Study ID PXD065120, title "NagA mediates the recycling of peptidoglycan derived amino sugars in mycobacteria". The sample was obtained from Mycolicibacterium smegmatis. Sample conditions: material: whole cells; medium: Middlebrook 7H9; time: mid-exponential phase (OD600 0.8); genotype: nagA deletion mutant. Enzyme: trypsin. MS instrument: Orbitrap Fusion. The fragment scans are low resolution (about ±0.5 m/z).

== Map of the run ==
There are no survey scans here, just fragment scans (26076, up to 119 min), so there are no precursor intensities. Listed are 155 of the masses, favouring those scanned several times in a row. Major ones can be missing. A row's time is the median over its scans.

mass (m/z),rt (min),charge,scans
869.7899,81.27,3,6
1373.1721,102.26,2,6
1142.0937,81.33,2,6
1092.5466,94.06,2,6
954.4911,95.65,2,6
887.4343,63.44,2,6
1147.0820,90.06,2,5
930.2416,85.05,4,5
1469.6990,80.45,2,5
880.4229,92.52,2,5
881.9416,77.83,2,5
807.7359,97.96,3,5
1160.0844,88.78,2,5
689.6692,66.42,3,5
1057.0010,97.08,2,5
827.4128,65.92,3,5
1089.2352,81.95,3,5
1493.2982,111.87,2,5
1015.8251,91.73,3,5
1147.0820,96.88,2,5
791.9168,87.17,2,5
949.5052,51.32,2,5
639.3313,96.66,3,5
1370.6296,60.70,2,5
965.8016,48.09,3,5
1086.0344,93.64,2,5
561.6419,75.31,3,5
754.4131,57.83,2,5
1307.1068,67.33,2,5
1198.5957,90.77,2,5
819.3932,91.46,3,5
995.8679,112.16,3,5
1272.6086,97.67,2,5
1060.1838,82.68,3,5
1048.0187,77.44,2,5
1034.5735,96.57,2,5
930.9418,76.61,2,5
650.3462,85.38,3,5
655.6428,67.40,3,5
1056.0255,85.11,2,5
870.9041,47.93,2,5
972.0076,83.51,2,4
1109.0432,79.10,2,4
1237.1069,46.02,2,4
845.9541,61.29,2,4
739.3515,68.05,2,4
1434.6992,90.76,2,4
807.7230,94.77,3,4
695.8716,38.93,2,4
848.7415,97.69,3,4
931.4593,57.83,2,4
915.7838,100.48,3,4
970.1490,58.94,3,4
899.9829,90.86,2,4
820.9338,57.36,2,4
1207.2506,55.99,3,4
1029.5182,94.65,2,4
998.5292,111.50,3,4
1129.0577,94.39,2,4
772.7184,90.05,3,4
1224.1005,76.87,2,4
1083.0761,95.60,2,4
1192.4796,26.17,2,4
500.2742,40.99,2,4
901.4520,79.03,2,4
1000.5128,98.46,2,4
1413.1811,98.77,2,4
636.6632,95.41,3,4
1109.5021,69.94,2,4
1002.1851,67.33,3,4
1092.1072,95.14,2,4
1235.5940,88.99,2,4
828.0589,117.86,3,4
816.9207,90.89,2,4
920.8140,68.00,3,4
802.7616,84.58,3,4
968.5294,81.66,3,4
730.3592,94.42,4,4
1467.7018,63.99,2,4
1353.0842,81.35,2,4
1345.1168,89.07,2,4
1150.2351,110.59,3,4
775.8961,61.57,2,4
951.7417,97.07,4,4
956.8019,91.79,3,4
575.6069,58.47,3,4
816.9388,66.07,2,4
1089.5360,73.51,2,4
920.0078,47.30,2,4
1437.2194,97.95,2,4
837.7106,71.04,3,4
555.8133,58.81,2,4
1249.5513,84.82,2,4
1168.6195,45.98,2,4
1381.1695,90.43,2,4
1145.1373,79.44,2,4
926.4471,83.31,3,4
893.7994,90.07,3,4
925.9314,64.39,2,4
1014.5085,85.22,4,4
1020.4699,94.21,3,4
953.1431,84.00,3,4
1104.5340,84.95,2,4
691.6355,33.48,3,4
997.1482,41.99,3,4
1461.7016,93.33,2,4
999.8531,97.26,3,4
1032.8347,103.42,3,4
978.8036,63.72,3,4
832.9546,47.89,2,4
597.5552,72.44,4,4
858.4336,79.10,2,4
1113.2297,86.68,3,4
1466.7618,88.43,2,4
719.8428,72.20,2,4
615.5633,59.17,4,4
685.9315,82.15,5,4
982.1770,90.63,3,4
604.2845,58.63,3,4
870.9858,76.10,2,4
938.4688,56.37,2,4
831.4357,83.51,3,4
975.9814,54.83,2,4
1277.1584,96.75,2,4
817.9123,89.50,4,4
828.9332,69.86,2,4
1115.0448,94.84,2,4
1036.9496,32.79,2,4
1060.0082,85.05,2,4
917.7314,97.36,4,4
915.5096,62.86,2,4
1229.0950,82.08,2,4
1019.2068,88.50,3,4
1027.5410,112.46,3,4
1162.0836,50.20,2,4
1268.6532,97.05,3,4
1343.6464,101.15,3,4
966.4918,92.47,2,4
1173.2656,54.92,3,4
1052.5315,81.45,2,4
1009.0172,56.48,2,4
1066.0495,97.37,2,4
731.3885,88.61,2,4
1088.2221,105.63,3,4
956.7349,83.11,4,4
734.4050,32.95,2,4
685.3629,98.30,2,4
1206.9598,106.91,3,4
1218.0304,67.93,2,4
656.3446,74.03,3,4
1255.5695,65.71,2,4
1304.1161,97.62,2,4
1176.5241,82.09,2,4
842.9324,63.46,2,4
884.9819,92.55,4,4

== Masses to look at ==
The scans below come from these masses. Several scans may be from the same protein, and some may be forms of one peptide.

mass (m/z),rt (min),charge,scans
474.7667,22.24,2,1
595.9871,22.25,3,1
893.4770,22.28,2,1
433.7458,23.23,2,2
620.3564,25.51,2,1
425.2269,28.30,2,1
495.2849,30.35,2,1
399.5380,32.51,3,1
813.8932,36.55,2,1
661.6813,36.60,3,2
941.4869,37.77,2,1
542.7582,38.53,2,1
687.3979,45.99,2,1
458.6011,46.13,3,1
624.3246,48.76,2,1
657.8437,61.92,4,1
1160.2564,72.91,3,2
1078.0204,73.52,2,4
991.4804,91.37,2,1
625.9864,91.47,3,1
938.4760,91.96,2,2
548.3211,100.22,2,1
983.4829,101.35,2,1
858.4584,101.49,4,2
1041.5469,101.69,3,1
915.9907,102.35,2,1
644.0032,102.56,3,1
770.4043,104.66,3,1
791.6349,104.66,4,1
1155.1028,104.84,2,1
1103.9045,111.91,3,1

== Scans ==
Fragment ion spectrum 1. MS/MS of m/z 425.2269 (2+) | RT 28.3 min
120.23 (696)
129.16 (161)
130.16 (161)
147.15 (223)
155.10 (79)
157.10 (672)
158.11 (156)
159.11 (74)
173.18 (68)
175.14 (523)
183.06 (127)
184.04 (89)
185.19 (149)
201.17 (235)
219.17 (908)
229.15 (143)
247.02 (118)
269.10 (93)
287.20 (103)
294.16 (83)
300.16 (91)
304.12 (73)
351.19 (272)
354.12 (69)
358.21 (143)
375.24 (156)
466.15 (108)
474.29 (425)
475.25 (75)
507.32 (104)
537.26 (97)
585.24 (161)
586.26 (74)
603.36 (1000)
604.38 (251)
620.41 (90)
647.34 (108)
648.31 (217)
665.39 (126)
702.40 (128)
Top hit: FVEVAER
Posterior probability: 99%
Marked peaks:
y1+: 175.14
y2+: 304.12
y3+: 375.24
y4+: 474.29
y5+: 603.36
y6+: 702.40
b2+: 247.02
b4+: 475.25
y1-H2O+: 157.10
y2-NH3+: 287.20
b2-H2O+: 229.15
a2+: 219.17
a6+: 647.34
b3-H2O+ or y3-NH3+: 358.21
y5+ iso1: 604.38

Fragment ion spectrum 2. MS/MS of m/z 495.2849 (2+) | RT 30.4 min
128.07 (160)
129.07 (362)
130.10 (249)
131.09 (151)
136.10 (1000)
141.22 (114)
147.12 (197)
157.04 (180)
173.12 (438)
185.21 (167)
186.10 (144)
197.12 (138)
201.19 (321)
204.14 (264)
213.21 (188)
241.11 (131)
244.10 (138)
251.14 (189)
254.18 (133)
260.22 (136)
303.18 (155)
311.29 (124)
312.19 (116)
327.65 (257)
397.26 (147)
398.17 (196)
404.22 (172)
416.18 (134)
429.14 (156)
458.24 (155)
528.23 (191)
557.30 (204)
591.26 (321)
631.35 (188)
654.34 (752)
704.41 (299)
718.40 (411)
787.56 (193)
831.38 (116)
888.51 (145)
Top hit: ASISGAVTVGK
Posterior probability: 99%
Marked peaks:
y1+: 147.12
y2+: 204.14
y3+: 303.18
y4+: 404.22
y7+: 631.35
y8+: 718.40
y9+: 831.38
b5+: 416.18
y1-H2O+: 129.07
y6-NH3+: 557.30
b3-H2O+: 254.18
b5-H2O+: 398.17
a3+: 244.10

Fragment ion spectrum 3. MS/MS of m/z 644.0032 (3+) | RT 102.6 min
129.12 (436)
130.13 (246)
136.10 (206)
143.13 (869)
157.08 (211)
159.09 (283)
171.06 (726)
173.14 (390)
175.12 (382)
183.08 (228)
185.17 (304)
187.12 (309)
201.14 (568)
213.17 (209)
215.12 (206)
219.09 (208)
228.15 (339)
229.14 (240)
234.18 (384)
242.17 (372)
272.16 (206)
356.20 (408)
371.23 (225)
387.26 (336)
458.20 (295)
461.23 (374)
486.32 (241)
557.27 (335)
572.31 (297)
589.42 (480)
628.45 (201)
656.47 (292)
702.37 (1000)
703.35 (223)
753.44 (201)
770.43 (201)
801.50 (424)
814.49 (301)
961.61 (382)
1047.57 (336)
Top hit: AVAEADVNIDMVLQNISK
Posterior probability: 99%
Marked peaks:
y2+: 234.18
y4+: 461.23
y5+: 589.42
y6+: 702.37
y7+: 801.50
y9+: 1047.57
b2+: 171.06
b3+: 242.17
b4+: 371.23
b6+: 557.27
b7+: 656.47
b8+: 770.43
y1-H2O+: 129.12
b8-NH3+: 753.44
a2+: 143.13
y6+ iso1: 703.35

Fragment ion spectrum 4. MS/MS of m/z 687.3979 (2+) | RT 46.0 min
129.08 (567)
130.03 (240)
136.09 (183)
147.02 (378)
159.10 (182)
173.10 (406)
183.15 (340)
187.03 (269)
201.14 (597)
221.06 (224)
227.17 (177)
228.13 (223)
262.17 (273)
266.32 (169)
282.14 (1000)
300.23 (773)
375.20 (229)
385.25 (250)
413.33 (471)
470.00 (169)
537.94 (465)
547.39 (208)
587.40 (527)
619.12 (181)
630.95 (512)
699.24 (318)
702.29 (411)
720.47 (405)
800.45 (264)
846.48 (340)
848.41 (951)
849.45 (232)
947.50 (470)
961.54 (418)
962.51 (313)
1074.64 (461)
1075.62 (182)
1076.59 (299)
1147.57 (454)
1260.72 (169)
Top hit: ISVLIKDTELDK
Posterior probability: 99%
Marked peaks:
y1+: 147.02
y2+: 262.17
y3+: 375.20
y6+: 720.47
y7+: 848.41
y8+: 961.54
y9+: 1074.64
y9++: 537.94
y10++: 587.40
y11+: 1260.72
y11++: 630.95
b2+: 201.14
b3+: 300.23
b4+: 413.33
y1-H2O+: 129.08
b2-H2O+: 183.15
b3-H2O+: 282.14
a2+: 173.10
a4+ or b7++: 385.25
y7+ iso1: 849.45
y8+ iso1: 962.51
y9+ iso1: 1075.62

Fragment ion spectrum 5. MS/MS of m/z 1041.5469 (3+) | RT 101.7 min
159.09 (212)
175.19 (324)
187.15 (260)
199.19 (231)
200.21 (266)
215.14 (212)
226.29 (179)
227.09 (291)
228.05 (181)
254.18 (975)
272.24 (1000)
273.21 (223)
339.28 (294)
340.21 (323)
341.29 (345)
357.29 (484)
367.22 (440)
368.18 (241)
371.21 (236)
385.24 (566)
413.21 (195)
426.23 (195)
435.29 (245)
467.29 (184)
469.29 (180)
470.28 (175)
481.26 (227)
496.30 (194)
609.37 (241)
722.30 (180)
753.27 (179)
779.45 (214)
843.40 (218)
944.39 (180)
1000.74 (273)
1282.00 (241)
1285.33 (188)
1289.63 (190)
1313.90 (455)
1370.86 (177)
Top hit: IGTLLGGANVNILAAQLSQDASGDHATVM(ox)LR
Posterior probability: 60%
Marked peaks:
y1+: 175.19
y3+: 435.29
y7+: 843.40
y18++: 944.39
y19++: 1000.74
b3+: 272.24
b4+: 385.24
b3-H2O+: 254.18
b4-H2O+: 367.22
b9-H2O+: 779.45
a4+: 357.29

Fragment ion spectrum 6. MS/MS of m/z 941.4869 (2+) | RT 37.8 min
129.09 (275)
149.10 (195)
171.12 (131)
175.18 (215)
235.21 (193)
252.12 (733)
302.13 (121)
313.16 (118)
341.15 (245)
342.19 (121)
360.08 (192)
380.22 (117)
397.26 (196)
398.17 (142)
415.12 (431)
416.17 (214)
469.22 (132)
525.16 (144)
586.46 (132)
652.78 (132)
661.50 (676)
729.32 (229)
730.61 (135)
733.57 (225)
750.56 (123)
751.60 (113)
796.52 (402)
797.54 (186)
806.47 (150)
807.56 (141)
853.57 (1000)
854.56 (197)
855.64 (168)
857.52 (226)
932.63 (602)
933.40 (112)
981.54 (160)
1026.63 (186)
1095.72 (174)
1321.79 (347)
Top hit: ATEDGSPENKGPLLINAR
Posterior probability: 99%
Marked peaks:
y1+: 175.18
y3+: 360.08
y5+: 586.46
y7+: 796.52
y8+: 853.57
y9+: 981.54
y10+: 1095.72
y12+: 1321.79
y12++: 661.50
y14++: 733.57
b3+: 302.13
precursor-H2O++: 932.63
y7+ iso1: 797.54
y8+ iso1: 854.56

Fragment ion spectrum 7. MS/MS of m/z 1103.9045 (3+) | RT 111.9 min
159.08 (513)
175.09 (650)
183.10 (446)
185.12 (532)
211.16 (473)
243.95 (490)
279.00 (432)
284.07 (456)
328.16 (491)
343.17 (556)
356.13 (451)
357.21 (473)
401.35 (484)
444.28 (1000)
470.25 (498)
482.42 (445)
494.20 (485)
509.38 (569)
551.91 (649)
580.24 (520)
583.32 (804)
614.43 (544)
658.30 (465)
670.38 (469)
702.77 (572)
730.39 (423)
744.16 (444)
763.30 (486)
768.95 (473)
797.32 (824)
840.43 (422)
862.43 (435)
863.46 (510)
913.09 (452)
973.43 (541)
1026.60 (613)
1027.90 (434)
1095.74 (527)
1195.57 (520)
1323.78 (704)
Top hit: SSIPAADDVLDPDEAVYDLPTVADILGIPVTK
Posterior probability: 60%
Marked peaks:
y4+: 444.28
y6+: 614.43
y8+: 840.43
y10+: 1026.60
y13+: 1323.78
b2+: 175.09

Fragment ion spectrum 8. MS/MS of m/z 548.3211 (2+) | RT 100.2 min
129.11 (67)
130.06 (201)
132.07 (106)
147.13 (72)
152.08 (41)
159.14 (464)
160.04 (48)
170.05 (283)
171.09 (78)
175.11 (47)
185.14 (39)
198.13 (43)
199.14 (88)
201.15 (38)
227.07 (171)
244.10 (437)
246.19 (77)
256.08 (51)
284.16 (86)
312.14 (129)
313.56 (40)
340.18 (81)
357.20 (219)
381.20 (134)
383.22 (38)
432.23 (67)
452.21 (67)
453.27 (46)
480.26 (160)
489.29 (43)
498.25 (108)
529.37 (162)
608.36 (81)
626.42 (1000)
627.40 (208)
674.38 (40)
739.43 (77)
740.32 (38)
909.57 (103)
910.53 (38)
Top hit: WGLIPPWVK
Posterior probability: 99%
Marked peaks:
y1+: 147.13
y2+: 246.19
y3+: 432.23
y4+: 529.37
y5+: 626.42
y6+: 739.43
y8+: 909.57
b2+: 244.10
b3+: 357.20
y1-H2O+: 129.11
y1-NH3+: 130.06
y5-H2O+: 608.36
b2-NH3+: 227.07
b3-NH3+: 340.18
b4-H2O+: 452.21
y5+ iso1: 627.40
y6+ iso1: 740.32
y8+ iso1: 910.53

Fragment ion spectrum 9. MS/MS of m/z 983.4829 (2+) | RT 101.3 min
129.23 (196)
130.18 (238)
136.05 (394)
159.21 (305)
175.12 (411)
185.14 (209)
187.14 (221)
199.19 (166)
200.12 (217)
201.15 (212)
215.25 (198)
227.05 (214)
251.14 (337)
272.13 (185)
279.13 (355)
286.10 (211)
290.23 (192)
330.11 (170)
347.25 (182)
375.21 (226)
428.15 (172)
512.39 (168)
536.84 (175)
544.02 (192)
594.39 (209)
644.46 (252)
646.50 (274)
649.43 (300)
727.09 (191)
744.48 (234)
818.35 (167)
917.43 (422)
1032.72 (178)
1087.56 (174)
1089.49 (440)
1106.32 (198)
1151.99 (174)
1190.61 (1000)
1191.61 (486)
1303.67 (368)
Top hit: MFVDGLITGDVGDATLGER
Posterior probability: 99%
Marked peaks:
y1+: 175.12
y6+: 646.50
y8+: 818.35
y9+: 917.43
y11+: 1089.49
y12+: 1190.61
y13+: 1303.67
b2+: 279.13
y2-H2O+: 286.10
a2+: 251.14
y12+ iso1: 1191.61

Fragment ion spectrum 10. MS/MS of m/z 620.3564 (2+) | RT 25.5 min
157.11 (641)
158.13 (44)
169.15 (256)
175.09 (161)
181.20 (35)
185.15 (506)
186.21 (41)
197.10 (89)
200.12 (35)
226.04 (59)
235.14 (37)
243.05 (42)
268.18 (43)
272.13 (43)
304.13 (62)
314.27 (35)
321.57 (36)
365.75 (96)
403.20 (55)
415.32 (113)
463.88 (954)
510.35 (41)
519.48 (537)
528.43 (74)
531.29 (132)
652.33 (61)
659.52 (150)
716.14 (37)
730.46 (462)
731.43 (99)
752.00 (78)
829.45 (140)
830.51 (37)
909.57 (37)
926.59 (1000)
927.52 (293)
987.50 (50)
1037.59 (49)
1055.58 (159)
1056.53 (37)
Top hit: ALEPVAQKVER
Posterior probability: 99%
Marked peaks:
y1+: 175.09
y2+: 304.13
y3+: 403.20
y4+: 531.29
y5+: 659.52
y6+: 730.46
y6++: 365.75
y7+: 829.45
y7++: 415.32
y8+: 926.59
y8++: 463.88
y9+: 1055.58
y9++: 528.43
b2+: 185.15
b3+: 314.27
b5+: 510.35
y8-NH3+: 909.57
y9-H2O++: 519.48
a2+ or y1-H2O+: 157.11
y6+ iso1: 731.43
y7+ iso1: 830.51
y8+ iso1: 927.52
y9+ iso1: 1056.53

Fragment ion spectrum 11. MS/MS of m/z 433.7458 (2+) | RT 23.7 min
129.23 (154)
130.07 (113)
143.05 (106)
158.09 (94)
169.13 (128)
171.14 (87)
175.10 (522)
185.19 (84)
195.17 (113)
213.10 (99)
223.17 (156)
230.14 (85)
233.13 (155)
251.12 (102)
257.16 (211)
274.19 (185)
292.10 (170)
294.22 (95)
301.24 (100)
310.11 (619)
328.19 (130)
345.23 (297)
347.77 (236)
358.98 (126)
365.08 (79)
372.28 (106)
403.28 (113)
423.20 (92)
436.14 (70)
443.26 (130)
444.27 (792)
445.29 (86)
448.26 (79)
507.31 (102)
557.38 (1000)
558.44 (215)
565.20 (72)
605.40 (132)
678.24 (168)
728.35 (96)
Top hit: DGHLVAVR
Posterior probability: 99%
Marked peaks:
y1+: 175.10
y2+: 274.19
y3+: 345.23
y4+: 444.27
y5+: 557.38
y6++: 347.77
b3+: 310.11
b4+: 423.20
y1-NH3+: 158.09
y2-NH3+: 257.16
y3-NH3+: 328.19
b3-H2O+: 292.10
a6+: 565.20
y4+ iso1: 445.29
y5+ iso1: 558.44

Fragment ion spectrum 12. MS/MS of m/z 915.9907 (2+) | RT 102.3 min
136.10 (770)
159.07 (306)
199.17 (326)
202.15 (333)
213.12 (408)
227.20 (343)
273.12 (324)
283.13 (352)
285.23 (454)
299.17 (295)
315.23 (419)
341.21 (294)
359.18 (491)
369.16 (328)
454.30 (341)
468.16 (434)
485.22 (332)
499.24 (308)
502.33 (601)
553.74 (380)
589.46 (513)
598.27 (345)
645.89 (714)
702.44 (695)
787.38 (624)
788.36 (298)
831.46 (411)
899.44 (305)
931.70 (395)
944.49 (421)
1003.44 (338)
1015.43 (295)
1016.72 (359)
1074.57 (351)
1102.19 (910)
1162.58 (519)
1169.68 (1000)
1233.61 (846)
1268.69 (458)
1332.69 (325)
Top hit: ISNALVAM(ox)AIESLGAQAR
Posterior probability: 99%
Marked peaks:
y5+: 502.33
y7+: 702.44
y8+: 831.46
y9+: 944.49
y10+: 1015.43
y11+: 1162.58
y12+: 1233.61
y13+: 1332.69
b3+: 315.23
b5+: 499.24
b6+: 598.27
y6-H2O++: 299.17
b4-NH3+: 369.16

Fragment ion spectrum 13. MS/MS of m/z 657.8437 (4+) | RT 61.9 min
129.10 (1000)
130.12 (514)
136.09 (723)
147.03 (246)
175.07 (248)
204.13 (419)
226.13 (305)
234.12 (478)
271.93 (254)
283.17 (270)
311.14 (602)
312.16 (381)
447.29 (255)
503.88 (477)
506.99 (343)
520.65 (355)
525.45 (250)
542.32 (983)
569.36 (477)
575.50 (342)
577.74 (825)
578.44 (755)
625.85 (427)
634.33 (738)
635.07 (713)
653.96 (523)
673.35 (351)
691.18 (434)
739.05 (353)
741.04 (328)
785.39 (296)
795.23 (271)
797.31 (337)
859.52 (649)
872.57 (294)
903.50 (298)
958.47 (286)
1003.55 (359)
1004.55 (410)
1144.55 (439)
Top hit: NFDLRAEGHNLIVNYSDKPGALGK
Posterior probability: 99%
Marked peaks:
y1+: 147.03
y2+: 204.13
y6+: 542.32
y6++: 271.93
y8+: 785.39
y9+: 872.57
y11++: 575.50
y15++: 795.23
b8+: 903.50
b9++: 520.65
b10++: 577.74
b11++: 634.33
b12++: 691.18
b14++: 797.31
y1-H2O+: 129.10
y6-NH3+: 525.45
a2+: 234.12
imm Y: 136.09

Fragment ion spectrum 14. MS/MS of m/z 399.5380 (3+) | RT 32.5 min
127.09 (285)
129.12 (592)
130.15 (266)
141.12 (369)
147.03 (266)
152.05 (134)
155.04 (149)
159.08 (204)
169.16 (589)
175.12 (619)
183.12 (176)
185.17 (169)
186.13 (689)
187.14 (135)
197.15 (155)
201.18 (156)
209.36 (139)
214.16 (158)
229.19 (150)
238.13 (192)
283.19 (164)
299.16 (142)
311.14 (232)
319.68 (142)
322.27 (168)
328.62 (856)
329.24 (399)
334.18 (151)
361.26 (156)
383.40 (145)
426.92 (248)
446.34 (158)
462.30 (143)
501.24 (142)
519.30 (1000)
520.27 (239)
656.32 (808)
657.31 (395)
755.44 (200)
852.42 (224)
Top hit: NVMPVHGTWR
Posterior probability: 99%
Marked peaks:
y1+: 175.12
y2+: 361.26
y3+: 462.30
y4+: 519.30
y5+: 656.32
y6+: 755.44
y7+: 852.42
y7++: 426.92
b2+: 214.16
y4-H2O+: 501.24
y5-H2O++: 319.68
b2-NH3+: 197.15
a2+: 186.13
y5++ or y8+++: 328.62
imm W: 159.08
y4+ iso1: 520.27
y5+ iso1: 657.31

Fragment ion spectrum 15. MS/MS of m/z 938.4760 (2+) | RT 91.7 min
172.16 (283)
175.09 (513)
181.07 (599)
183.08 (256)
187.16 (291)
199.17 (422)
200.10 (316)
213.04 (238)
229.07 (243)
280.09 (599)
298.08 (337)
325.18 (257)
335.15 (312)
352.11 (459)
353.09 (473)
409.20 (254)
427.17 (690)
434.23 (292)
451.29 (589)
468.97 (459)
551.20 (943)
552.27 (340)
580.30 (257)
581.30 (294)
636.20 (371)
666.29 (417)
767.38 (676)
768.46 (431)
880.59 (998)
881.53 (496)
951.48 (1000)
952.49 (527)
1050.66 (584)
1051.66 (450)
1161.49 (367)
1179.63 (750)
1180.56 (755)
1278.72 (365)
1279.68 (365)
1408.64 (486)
Top hit: GNPTVEVEVALTDGTFAR
Posterior probability: 99%
Marked peaks:
y1+: 175.09
y5+: 551.20
y6+: 666.29
y7+: 767.38
y8+: 880.59
y9+: 951.48
y10+: 1050.66
y11+: 1179.63
y12+: 1278.72
b2+: 172.16
y2-NH3+: 229.07
b4-H2O+: 352.11
b4-NH3+: 353.09
b5-H2O+: 451.29
b6-H2O+: 580.30
b6-NH3+: 581.30
y5+ iso1: 552.27
y7+ iso1: 768.46
y8+ iso1: 881.53
y9+ iso1: 952.49
y10+ iso1: 1051.66
y12+ iso1: 1279.68

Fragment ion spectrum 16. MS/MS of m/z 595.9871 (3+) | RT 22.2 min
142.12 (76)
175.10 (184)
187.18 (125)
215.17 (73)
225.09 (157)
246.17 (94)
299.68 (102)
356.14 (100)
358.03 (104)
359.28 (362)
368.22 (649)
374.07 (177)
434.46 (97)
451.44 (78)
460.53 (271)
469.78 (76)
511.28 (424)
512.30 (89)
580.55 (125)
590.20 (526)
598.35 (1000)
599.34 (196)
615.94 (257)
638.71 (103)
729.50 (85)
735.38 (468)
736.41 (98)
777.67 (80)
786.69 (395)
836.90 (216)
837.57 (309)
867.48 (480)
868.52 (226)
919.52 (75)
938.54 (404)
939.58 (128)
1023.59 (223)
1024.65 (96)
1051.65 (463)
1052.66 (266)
Top hit: LTNARPVDALHSHQAR
Posterior probability: 99%
Marked peaks:
y1+: 175.10
y2+: 246.17
y4+: 511.28
y5+: 598.35
y5++: 299.68
y6+: 735.38
y6++: 368.22
y8+: 919.52
y8++: 460.53
y11++: 615.94
y13++: 729.50
y14++: 786.69
y15++: 836.90
b2+: 215.17
b8+: 867.48
b8++: 434.46
b9+: 938.54
b9++: 469.78
b10+: 1051.65
b12++: 638.71
y3-H2O+: 356.14
y8-H2O++: 451.44
y14-H2O++: 777.67
a2+: 187.18
precursor-H2O+++: 590.20
y4+ iso1: 512.30
y5+ iso1: 599.34
y6+ iso1: 736.41
b8+ iso1: 868.52
b9+ iso1: 939.58
b10+ iso1: 1052.66

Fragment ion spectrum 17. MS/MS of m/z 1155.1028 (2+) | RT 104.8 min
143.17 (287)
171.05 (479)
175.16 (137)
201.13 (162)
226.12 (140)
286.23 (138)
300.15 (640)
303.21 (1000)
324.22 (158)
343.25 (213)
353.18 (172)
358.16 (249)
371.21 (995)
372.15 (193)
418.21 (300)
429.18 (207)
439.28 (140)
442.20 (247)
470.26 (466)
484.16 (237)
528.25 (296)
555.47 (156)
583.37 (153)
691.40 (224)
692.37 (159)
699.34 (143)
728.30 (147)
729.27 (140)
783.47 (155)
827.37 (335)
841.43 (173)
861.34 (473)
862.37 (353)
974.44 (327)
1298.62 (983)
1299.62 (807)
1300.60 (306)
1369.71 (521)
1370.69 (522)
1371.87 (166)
Top hit: AVEAVLDEIAPQVIGLSADDQR
Posterior probability: 99%
Marked peaks:
y1+: 175.16
y2+: 303.21
y3+: 418.21
y6+: 691.40
y8+: 861.34
y9+: 974.44
y12+: 1298.62
y13+: 1369.71
b2+: 171.05
b3+: 300.15
b4+: 371.21
b5+: 470.26
b6+: 583.37
b8+: 827.37
y2-NH3+: 286.23
b4-H2O+: 353.18
a2+: 143.17
a4+: 343.25
a5+: 442.20
a6+: 555.47
b4+ iso1: 372.15
y12+ iso1: 1299.62
y13+ iso1: 1370.69

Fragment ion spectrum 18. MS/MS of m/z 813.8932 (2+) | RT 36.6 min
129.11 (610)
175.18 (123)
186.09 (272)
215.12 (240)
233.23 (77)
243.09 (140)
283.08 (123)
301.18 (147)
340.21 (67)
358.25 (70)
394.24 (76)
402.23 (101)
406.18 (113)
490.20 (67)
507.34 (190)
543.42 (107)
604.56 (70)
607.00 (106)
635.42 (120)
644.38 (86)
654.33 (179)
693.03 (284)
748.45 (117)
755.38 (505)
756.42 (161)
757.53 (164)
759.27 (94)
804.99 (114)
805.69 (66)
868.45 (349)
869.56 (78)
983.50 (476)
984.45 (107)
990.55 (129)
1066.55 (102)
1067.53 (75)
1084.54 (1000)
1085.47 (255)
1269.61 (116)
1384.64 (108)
Top hit: IEDGKTDITFTC(cam)AR
Posterior probability: 99%
Marked peaks:
y1+: 175.18
y3+: 406.18
y4+: 507.34
y5+: 654.33
y6+: 755.38
y7+: 868.45
y8+: 983.50
y9+: 1084.54
y10++: 607.00
y11+: 1269.61
y11++: 635.42
y12+: 1384.64
y12++: 693.03
y13++: 757.53
b2+: 243.09
b3+: 358.25
b5+: 543.42
b6+: 644.38
b7+: 759.27
y4-NH3+: 490.20
y9-H2O+: 1066.55
y13-H2O++: 748.45
b3-H2O+: 340.21
a2+: 215.12
precursor-H2O++: 804.99
precursor-NH3++: 805.69
y6+ iso1: 756.42
y7+ iso1: 869.56
y8+ iso1: 984.45
y9+ iso1: 1085.47

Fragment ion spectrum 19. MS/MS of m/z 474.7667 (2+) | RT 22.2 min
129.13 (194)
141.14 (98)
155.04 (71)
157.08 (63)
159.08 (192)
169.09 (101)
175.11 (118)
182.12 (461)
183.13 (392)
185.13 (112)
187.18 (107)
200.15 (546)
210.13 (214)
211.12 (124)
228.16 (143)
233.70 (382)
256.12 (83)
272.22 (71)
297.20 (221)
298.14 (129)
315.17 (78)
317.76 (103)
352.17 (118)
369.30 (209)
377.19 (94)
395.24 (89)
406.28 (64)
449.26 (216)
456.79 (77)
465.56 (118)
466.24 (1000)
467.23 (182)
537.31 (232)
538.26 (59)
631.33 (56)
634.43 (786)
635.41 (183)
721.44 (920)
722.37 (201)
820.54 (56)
Top hit: QVSPAPPPR
Posterior probability: 99%
Marked peaks:
y1+: 175.11
y2+: 272.22
y3+: 369.30
y4++: 233.70
y5+: 537.31
y6+: 634.43
y6++: 317.76
y7+: 721.44
y8+: 820.54
b2+: 228.16
b3+: 315.17
y1-H2O+: 157.08
y4-NH3+: 449.26
b2-H2O+: 210.13
b3-H2O+: 297.20
b4-NH3+: 395.24
a2+: 200.15
y3-NH3+ or y7-H2O++: 352.17
y5+ iso1: 538.26
y6+ iso1: 635.41
y7+ iso1: 722.37

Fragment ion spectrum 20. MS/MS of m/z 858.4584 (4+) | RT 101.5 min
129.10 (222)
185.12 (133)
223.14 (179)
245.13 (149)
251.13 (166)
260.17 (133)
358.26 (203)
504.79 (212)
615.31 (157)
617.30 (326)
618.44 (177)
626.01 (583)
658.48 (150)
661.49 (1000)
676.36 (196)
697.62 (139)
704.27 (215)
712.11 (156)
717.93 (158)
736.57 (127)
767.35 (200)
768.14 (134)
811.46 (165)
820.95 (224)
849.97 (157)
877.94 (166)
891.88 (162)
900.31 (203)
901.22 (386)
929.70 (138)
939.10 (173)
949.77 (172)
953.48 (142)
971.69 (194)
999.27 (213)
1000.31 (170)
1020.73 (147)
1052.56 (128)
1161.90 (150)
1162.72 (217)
Top hit: HIEDRLDEIEALVVTHAHEDHIGAIPFLLK
Posterior probability: 90%
Marked peaks:
y2+: 260.17
y5+: 617.30
y16++: 900.31
y17++: 949.77
y18++: 999.27
y19+++: 704.27
b2+: 251.13
b8++: 504.79
b10++: 626.01
b11++: 661.49
b12++: 717.93
b13++: 767.35
b20++: 1161.90
b21+++: 820.95
b24+++: 901.22
b25+++: 939.10
y1-H2O+: 129.10
a2+: 223.14
y9+ or b17++: 971.69
y5+ iso1: 618.44

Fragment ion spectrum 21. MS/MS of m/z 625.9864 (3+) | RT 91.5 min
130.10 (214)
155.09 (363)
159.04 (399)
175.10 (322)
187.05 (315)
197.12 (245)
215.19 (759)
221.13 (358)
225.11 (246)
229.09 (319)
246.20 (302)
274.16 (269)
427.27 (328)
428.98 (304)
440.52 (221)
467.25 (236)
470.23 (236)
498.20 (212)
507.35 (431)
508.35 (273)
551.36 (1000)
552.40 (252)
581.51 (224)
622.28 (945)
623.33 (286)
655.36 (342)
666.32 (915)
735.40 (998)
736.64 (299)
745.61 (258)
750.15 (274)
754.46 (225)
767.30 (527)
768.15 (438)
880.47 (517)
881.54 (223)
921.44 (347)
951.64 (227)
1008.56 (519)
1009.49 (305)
Same neutral mass as scan 15, in a different charge state and at about the same time. Recurring here: that scan's y1+, y5+, y6+, y7+, y8+ and y9+.
Top hit: GNPTVEVEVALTDGTFAR
Posterior probability: 90%
Marked peaks:
y1+: 175.10
y2+: 246.20
y3++: 197.12
y5+: 551.36
y6+: 666.32
y7+: 767.30
y8+: 880.47
y9+: 951.64
y9-H2O++: 467.25
y11-H2O++: 581.51
b2-NH3+: 155.09
y5+ iso1: 552.40
y8+ iso1: 881.54

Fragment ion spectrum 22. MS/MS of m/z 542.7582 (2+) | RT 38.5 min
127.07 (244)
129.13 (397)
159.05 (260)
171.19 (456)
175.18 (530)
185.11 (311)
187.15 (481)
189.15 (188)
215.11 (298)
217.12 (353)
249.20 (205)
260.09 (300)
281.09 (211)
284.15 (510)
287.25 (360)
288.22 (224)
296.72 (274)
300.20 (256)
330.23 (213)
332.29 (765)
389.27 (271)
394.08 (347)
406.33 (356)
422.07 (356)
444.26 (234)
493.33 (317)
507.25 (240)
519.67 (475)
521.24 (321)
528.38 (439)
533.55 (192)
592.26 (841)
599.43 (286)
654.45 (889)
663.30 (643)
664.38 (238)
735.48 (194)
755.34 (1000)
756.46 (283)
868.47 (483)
Against scan 18, the neutral mass is about 542.27 Da lighter. Shared peaks include that scan's y1+, y3+, y4+, y5+, y6+ and y7+. Shifted by that mass: that scan's b7+ to 217.12 (b2+ here).
Top hit: TDITFTC(cam)AR
Posterior probability: 99%
Marked peaks:
y1+: 175.18
y3+: 406.33
y4+: 507.25
y5+: 654.45
y6+: 755.34
y7+: 868.47
b2+: 217.12
b3+: 330.23
y3-NH3+: 389.27
a2+: 189.15
y6+ iso1: 756.46

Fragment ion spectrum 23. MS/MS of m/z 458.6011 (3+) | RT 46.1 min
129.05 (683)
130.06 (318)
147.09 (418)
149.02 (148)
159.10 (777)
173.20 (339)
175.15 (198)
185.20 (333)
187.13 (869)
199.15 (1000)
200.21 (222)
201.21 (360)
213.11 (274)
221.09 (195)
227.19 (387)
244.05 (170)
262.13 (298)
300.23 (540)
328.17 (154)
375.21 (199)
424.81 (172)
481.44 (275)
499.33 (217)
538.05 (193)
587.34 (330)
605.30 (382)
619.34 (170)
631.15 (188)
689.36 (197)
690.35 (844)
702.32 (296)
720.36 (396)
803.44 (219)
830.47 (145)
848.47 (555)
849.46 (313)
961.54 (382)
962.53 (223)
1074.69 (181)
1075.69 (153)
The same neutral mass as scan 4, at another charge and at about the same time. Shared peaks include scan 4's y3+, y6+, y7+, y8+, y9+, y9++, y10++ and y11++.
Top hit: ISVLIKDTELDK
Posterior probability: 99%
Marked peaks:
y1+: 147.09
y2+: 262.13
y3+: 375.21
y5+: 605.30
y6+: 720.36
y7+: 848.47
y7++: 424.81
y8+: 961.54
y8++: 481.44
y9+: 1074.69
y9++: 538.05
y10++: 587.34
y11++: 631.15
b2+: 201.21
b3+: 300.23
b6++: 328.17
y1-H2O+: 129.05
y6-H2O+: 702.32
y7-H2O+: 830.47
a2+: 173.20
y7+ iso1: 849.46
y8+ iso1: 962.53
y9+ iso1: 1075.69

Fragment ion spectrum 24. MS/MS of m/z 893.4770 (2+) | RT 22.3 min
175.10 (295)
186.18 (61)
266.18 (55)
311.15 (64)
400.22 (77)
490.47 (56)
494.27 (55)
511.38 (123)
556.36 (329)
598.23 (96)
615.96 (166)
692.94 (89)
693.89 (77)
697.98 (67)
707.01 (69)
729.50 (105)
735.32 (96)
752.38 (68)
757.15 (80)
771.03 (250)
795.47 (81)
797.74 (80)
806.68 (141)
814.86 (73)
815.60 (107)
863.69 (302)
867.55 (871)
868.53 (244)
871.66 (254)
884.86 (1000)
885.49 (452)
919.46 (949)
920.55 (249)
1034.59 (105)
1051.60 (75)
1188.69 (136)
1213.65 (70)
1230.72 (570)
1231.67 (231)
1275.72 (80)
Same neutral mass as scan 16, at another charge and at about the same time. Shared peaks include scan 16's b10+, y1+, y4+, y5+, y6+, y8+, y11++ and y13++.
Top hit: LTNARPVDALHSHQAR
Posterior probability: 99%
Marked peaks:
y1+: 175.10
y4+: 511.38
y5+: 598.23
y6+: 735.32
y8+: 919.46
y9+: 1034.59
y11+: 1230.72
y11++: 615.96
y13++: 729.50
b4+: 400.22
b5+: 556.36
b7+: 752.38
b8+: 867.55
b10+: 1051.60
b11+: 1188.69
b12+: 1275.72
b13++: 707.01
b14++: 771.03
b15++: 806.68
y4-NH3+: 494.27
y11-NH3+: 1213.65
b3-H2O+: 311.15
b13-H2O++: 697.98
precursor-H2O++: 884.86
b8+ iso1: 868.53
y11+ iso1: 1231.67

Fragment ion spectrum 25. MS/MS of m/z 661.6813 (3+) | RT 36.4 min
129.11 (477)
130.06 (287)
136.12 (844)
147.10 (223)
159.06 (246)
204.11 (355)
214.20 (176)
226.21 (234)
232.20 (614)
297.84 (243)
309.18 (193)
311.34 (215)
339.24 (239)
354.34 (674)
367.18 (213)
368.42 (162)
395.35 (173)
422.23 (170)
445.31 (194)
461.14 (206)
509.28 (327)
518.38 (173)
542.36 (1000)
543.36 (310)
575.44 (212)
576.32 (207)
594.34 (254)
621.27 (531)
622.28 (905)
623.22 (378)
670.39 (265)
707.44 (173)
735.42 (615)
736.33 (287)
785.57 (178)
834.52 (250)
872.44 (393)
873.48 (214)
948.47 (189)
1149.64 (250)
Relative to scan 13, the neutral mass is about 645.32 Da lighter. Recurring here: scan 13's y1+, y2+, y6+, y8+, y9+ and y11++.
Top hit: AEGHNLIVNYSDKPGALGK
Posterior probability: 99%
Marked peaks:
y1+: 147.10
y2+: 204.11
y3++: 159.06
y5+: 445.31
y6+: 542.36
y7+: 670.39
y8+: 785.57
y9+: 872.44
y10++: 518.38
y11+: 1149.64
y11++: 575.44
b5+: 509.28
b6+: 622.28
b7+: 735.42
b8+: 834.52
b9+: 948.47
y1-H2O+: 129.11
a4+: 367.18
a7+: 707.44
a6+ or b17+++: 594.34
imm Y: 136.12
y6+ iso1: 543.36
b6+ iso1: 623.22
b7+ iso1: 736.33
y9+ iso1: 873.48

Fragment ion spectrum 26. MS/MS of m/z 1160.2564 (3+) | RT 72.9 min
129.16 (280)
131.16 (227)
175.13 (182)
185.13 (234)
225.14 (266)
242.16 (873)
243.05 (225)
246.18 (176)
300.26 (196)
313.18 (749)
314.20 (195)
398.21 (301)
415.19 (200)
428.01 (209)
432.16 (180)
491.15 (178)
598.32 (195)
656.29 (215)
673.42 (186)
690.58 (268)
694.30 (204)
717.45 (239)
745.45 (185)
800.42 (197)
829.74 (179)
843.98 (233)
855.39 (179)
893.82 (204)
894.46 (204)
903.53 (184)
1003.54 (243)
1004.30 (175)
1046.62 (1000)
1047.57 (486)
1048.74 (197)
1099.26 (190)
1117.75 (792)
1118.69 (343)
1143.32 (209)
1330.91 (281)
Top hit: IQAIDETAAASSGDKDVAGANYNVAPTTTITSVVK
Posterior probability: 60%
Marked peaks:
y2+: 246.18
y4+: 432.16
y10+: 1046.62
y11+: 1117.75
y13+: 1330.91
y21+++: 717.45
b2+: 242.16
b3+: 313.18
y1-H2O+: 129.16
b2-NH3+: 225.14
y10+ iso1: 1047.57
y11+ iso1: 1118.69

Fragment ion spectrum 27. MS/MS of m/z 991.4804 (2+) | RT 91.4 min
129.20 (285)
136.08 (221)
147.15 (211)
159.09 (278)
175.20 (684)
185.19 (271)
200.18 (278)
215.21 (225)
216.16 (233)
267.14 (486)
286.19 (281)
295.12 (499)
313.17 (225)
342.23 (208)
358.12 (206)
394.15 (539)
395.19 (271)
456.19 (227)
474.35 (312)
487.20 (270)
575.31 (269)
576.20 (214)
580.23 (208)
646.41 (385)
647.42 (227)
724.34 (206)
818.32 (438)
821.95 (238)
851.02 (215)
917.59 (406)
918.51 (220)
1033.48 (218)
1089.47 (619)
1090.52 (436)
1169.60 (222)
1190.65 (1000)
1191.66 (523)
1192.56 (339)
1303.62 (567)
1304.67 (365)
Relative to scan 9, the neutral mass is about 16.00 Da heavier. The peaks in common include scan 9's y1+, y6+, y8+, y9+, y11+, y12+ and y13+. Moved by the same mass: scan 9's b2+ to 295.12.
Top hit: M(ox)FVDGLITGDVGDATLGER
Posterior probability: 99%
Marked peaks:
y1+: 175.20
y4+: 474.35
y5+: 575.31
y6+: 646.41
y8+: 818.32
y9+: 917.59
y11+: 1089.47
y12+: 1190.65
y13+: 1303.62
b2+: 295.12
b3+: 394.15
y2-H2O+: 286.19
y4-H2O+: 456.19
a2+: 267.14
y9+ iso1: 918.51
y11+ iso1: 1090.52
y12+ iso1: 1191.66
y13+ iso1: 1304.67

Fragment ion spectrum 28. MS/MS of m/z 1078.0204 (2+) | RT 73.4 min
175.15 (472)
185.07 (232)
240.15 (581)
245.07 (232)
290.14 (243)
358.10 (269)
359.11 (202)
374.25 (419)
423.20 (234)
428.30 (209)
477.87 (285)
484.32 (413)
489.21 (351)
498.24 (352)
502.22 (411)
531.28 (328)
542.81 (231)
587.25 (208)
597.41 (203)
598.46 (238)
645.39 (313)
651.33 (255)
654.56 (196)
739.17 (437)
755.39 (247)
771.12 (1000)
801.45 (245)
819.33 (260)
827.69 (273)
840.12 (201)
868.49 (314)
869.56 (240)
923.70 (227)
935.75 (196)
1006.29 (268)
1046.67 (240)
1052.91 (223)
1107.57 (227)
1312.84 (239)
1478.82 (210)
Top hit: GSIEDIPM(ox)EDAILTGVAHDR
Posterior probability: 99%
Marked peaks:
y1+: 175.15
y2+: 290.14
y4+: 498.24
y5+: 597.41
y7+: 755.39
y8+: 868.49
y14++: 771.12
y15++: 827.69
y18++: 1006.29
b5+: 502.22
b3-H2O+: 240.15
b5-H2O+: 484.32
a6+: 587.25

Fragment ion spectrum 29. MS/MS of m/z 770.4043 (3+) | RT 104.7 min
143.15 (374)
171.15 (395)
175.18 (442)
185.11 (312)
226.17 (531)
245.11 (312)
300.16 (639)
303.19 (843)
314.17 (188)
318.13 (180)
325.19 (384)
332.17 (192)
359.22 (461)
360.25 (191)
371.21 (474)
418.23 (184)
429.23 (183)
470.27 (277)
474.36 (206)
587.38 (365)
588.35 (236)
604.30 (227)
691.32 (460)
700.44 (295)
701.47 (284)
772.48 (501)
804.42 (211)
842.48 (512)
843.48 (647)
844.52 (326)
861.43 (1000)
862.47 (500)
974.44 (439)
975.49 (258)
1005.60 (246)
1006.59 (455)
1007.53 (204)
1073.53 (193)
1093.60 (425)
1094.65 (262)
Same neutral mass as scan 17, at another charge and at about the same time. Shared peaks include that scan's b4+, b5+, y1+, y2+, y3+, y6+, y8+ and y9+.
Top hit: AVEAVLDEIAPQVIGLSADDQR
Posterior probability: 99%
Marked peaks:
y1+: 175.18
y2+: 303.19
y3+: 418.23
y5+: 604.30
y6+: 691.32
y7+: 804.42
y8+: 861.43
y9+: 974.44
y10+: 1073.53
y19++: 1005.60
b2+: 171.15
b3+: 300.16
b4+: 371.21
b5+: 470.27
a2+: 143.15
y8+ iso1: 862.47
y9+ iso1: 975.49

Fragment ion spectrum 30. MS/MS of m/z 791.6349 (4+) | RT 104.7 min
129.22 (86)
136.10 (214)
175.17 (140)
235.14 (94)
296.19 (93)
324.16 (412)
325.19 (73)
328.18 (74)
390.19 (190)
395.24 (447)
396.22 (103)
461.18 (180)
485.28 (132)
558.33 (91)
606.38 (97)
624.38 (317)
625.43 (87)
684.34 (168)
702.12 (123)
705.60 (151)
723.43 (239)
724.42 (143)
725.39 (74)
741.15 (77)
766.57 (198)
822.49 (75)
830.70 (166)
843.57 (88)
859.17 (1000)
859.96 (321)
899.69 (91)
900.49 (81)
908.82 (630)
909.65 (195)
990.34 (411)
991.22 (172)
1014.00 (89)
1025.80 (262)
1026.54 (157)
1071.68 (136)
Top hit: DTELDKAVSALHEAFGLGGDDEAVVYAGTGR
Posterior probability: 90%
Marked peaks:
y1+: 175.17
y4+: 390.19
y5+: 461.18
y6+: 624.38
y7+: 723.43
y8+: 822.49
b6+: 702.12
b13++: 705.60
b14++: 741.15
b17++: 899.69
b20++: 1014.00
b21++: 1071.68
y6-H2O+: 606.38
b3-H2O+: 328.18
imm Y: 136.10
y6+ iso1: 625.43
y7+ iso1: 724.42

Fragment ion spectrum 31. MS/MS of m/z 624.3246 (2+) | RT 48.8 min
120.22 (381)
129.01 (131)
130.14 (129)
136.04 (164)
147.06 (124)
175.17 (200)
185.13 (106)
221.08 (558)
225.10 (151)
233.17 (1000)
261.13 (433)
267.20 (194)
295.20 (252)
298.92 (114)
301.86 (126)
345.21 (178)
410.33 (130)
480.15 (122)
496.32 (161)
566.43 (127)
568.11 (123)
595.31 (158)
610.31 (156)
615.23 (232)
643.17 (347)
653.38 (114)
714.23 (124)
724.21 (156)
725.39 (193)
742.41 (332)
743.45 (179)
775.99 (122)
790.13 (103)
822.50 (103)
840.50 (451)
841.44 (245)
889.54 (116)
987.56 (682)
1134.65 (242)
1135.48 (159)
Top hit: IFFDDAGHVVK
Posterior probability: 99%
Marked peaks:
y1+: 147.06
y3+: 345.21
y6+: 610.31
y7+: 725.39
y8+: 840.50
y9+: 987.56
y10+: 1134.65
b2+: 261.13
y1-H2O+: 129.01
y8-H2O+: 822.50
a2+: 233.17
precursor-H2O++: 615.23
imm F: 120.22
y8+ iso1: 841.44
y10+ iso1: 1135.48

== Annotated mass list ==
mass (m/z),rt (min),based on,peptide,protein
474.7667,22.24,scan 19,QVSPAPPPR,ask
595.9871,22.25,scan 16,LTNARPVDALHSHQAR,Transcriptional regulatory protein (A0R031)
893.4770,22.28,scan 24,LTNARPVDALHSHQAR,Transcriptional regulatory protein (A0R031)
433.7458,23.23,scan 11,DGHLVAVR,Transcriptional regulatory protein (A0R031)
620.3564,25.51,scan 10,ALEPVAQKVER,rnj
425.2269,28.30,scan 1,FVEVAER,rnj
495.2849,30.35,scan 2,ASISGAVTVGK,rnj
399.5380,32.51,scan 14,NVMPVHGTWR,rnj
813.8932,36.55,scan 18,IEDGKTDITFTC(cam)AR,ask
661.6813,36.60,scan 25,AEGHNLIVNYSDKPGALGK,serA
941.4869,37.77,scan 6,ATEDGSPENKGPLLINAR,Abasic site processing protein (A0QTL9)
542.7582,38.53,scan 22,TDITFTC(cam)AR,ask
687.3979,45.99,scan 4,ISVLIKDTELDK,ask
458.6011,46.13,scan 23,ISVLIKDTELDK,ask
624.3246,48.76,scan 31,IFFDDAGHVVK,Transcriptional regulatory protein (A0R031)
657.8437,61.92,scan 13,NFDLRAEGHNLIVNYSDKPGALGK,serA
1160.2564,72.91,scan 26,IQAIDETAAASSGDKDVAGANYNVAPTTTITSVVK (uncertain),"Abasic site processing protein (A0QTL9), if the peptide is right"
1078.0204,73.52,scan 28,GSIEDIPM(ox)EDAILTGVAHDR,ask
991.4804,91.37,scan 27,M(ox)FVDGLITGDVGDATLGER,rnj
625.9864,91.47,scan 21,GNPTVEVEVALTDGTFAR,eno
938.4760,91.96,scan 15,GNPTVEVEVALTDGTFAR,eno
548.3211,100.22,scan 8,WGLIPPWVK,Abasic site processing protein (A0QTL9)
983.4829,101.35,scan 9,MFVDGLITGDVGDATLGER,rnj
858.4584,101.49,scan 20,HIEDRLDEIEALVVTHAHEDHIGAIPFLLK,rnj
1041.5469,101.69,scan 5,IGTLLGGANVNILAAQLSQDASGDHATVM(ox)LR (uncertain),"serA, if the peptide is right"
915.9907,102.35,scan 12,ISNALVAM(ox)AIESLGAQAR,ask
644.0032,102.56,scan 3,AVAEADVNIDMVLQNISK,ask
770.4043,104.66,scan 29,AVEAVLDEIAPQVIGLSADDQR,eno
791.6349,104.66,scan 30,DTELDKAVSALHEAFGLGGDDEAVVYAGTGR,ask
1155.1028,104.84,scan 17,AVEAVLDEIAPQVIGLSADDQR,eno
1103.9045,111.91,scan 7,SSIPAADDVLDPDEAVYDLPTVADILGIPVTK (uncertain),"Transcriptional regulatory protein (A0R031), if the peptide is right"

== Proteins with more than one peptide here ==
- Scans 1, 2, 9, 10, 14, 20 and 27: 6 peptides of Ribonuclease J (rnj, A0QVT2). These scans cover residues 66-95, 125-131, 392-401, 436-465 and 503-513 of its 558 residues.
- Scans 3, 4, 12, 18, 19, 22, 23, 28 and 30: 8 peptides of Aspartokinase (ask, I7GFK4). These scans cover residues 56-64, 76-93, 243-262, 285-316 and 385-421 of its 421 residues.
- Scans 6 and 8: 2 peptides of Abasic site processing protein (MSMEG_1891, A0QTL9). These scans cover residues 73-99 of its 262 residues. Scan 26 may belong here too.
- Scans 11, 16, 24 and 31: 3 peptides of Transcriptional regulatory protein (MSMEG_4242, A0R031). These scans cover residues 40-47, 57-67 and 108-123 of its 134 residues. Scan 7 may belong here too.
- Scans 13 and 25: 2 peptides of D-3-phosphoglycerate dehydrogenase (serA, I7FJ29). These scans cover residues 446-469 of its 528 residues. Scan 5 may belong here too.
- Scans 15, 17, 21 and 29: 2 peptides of Enolase (eno, A0R3B8). These scans cover residues 17-34 and 66-87 of its 427 residues.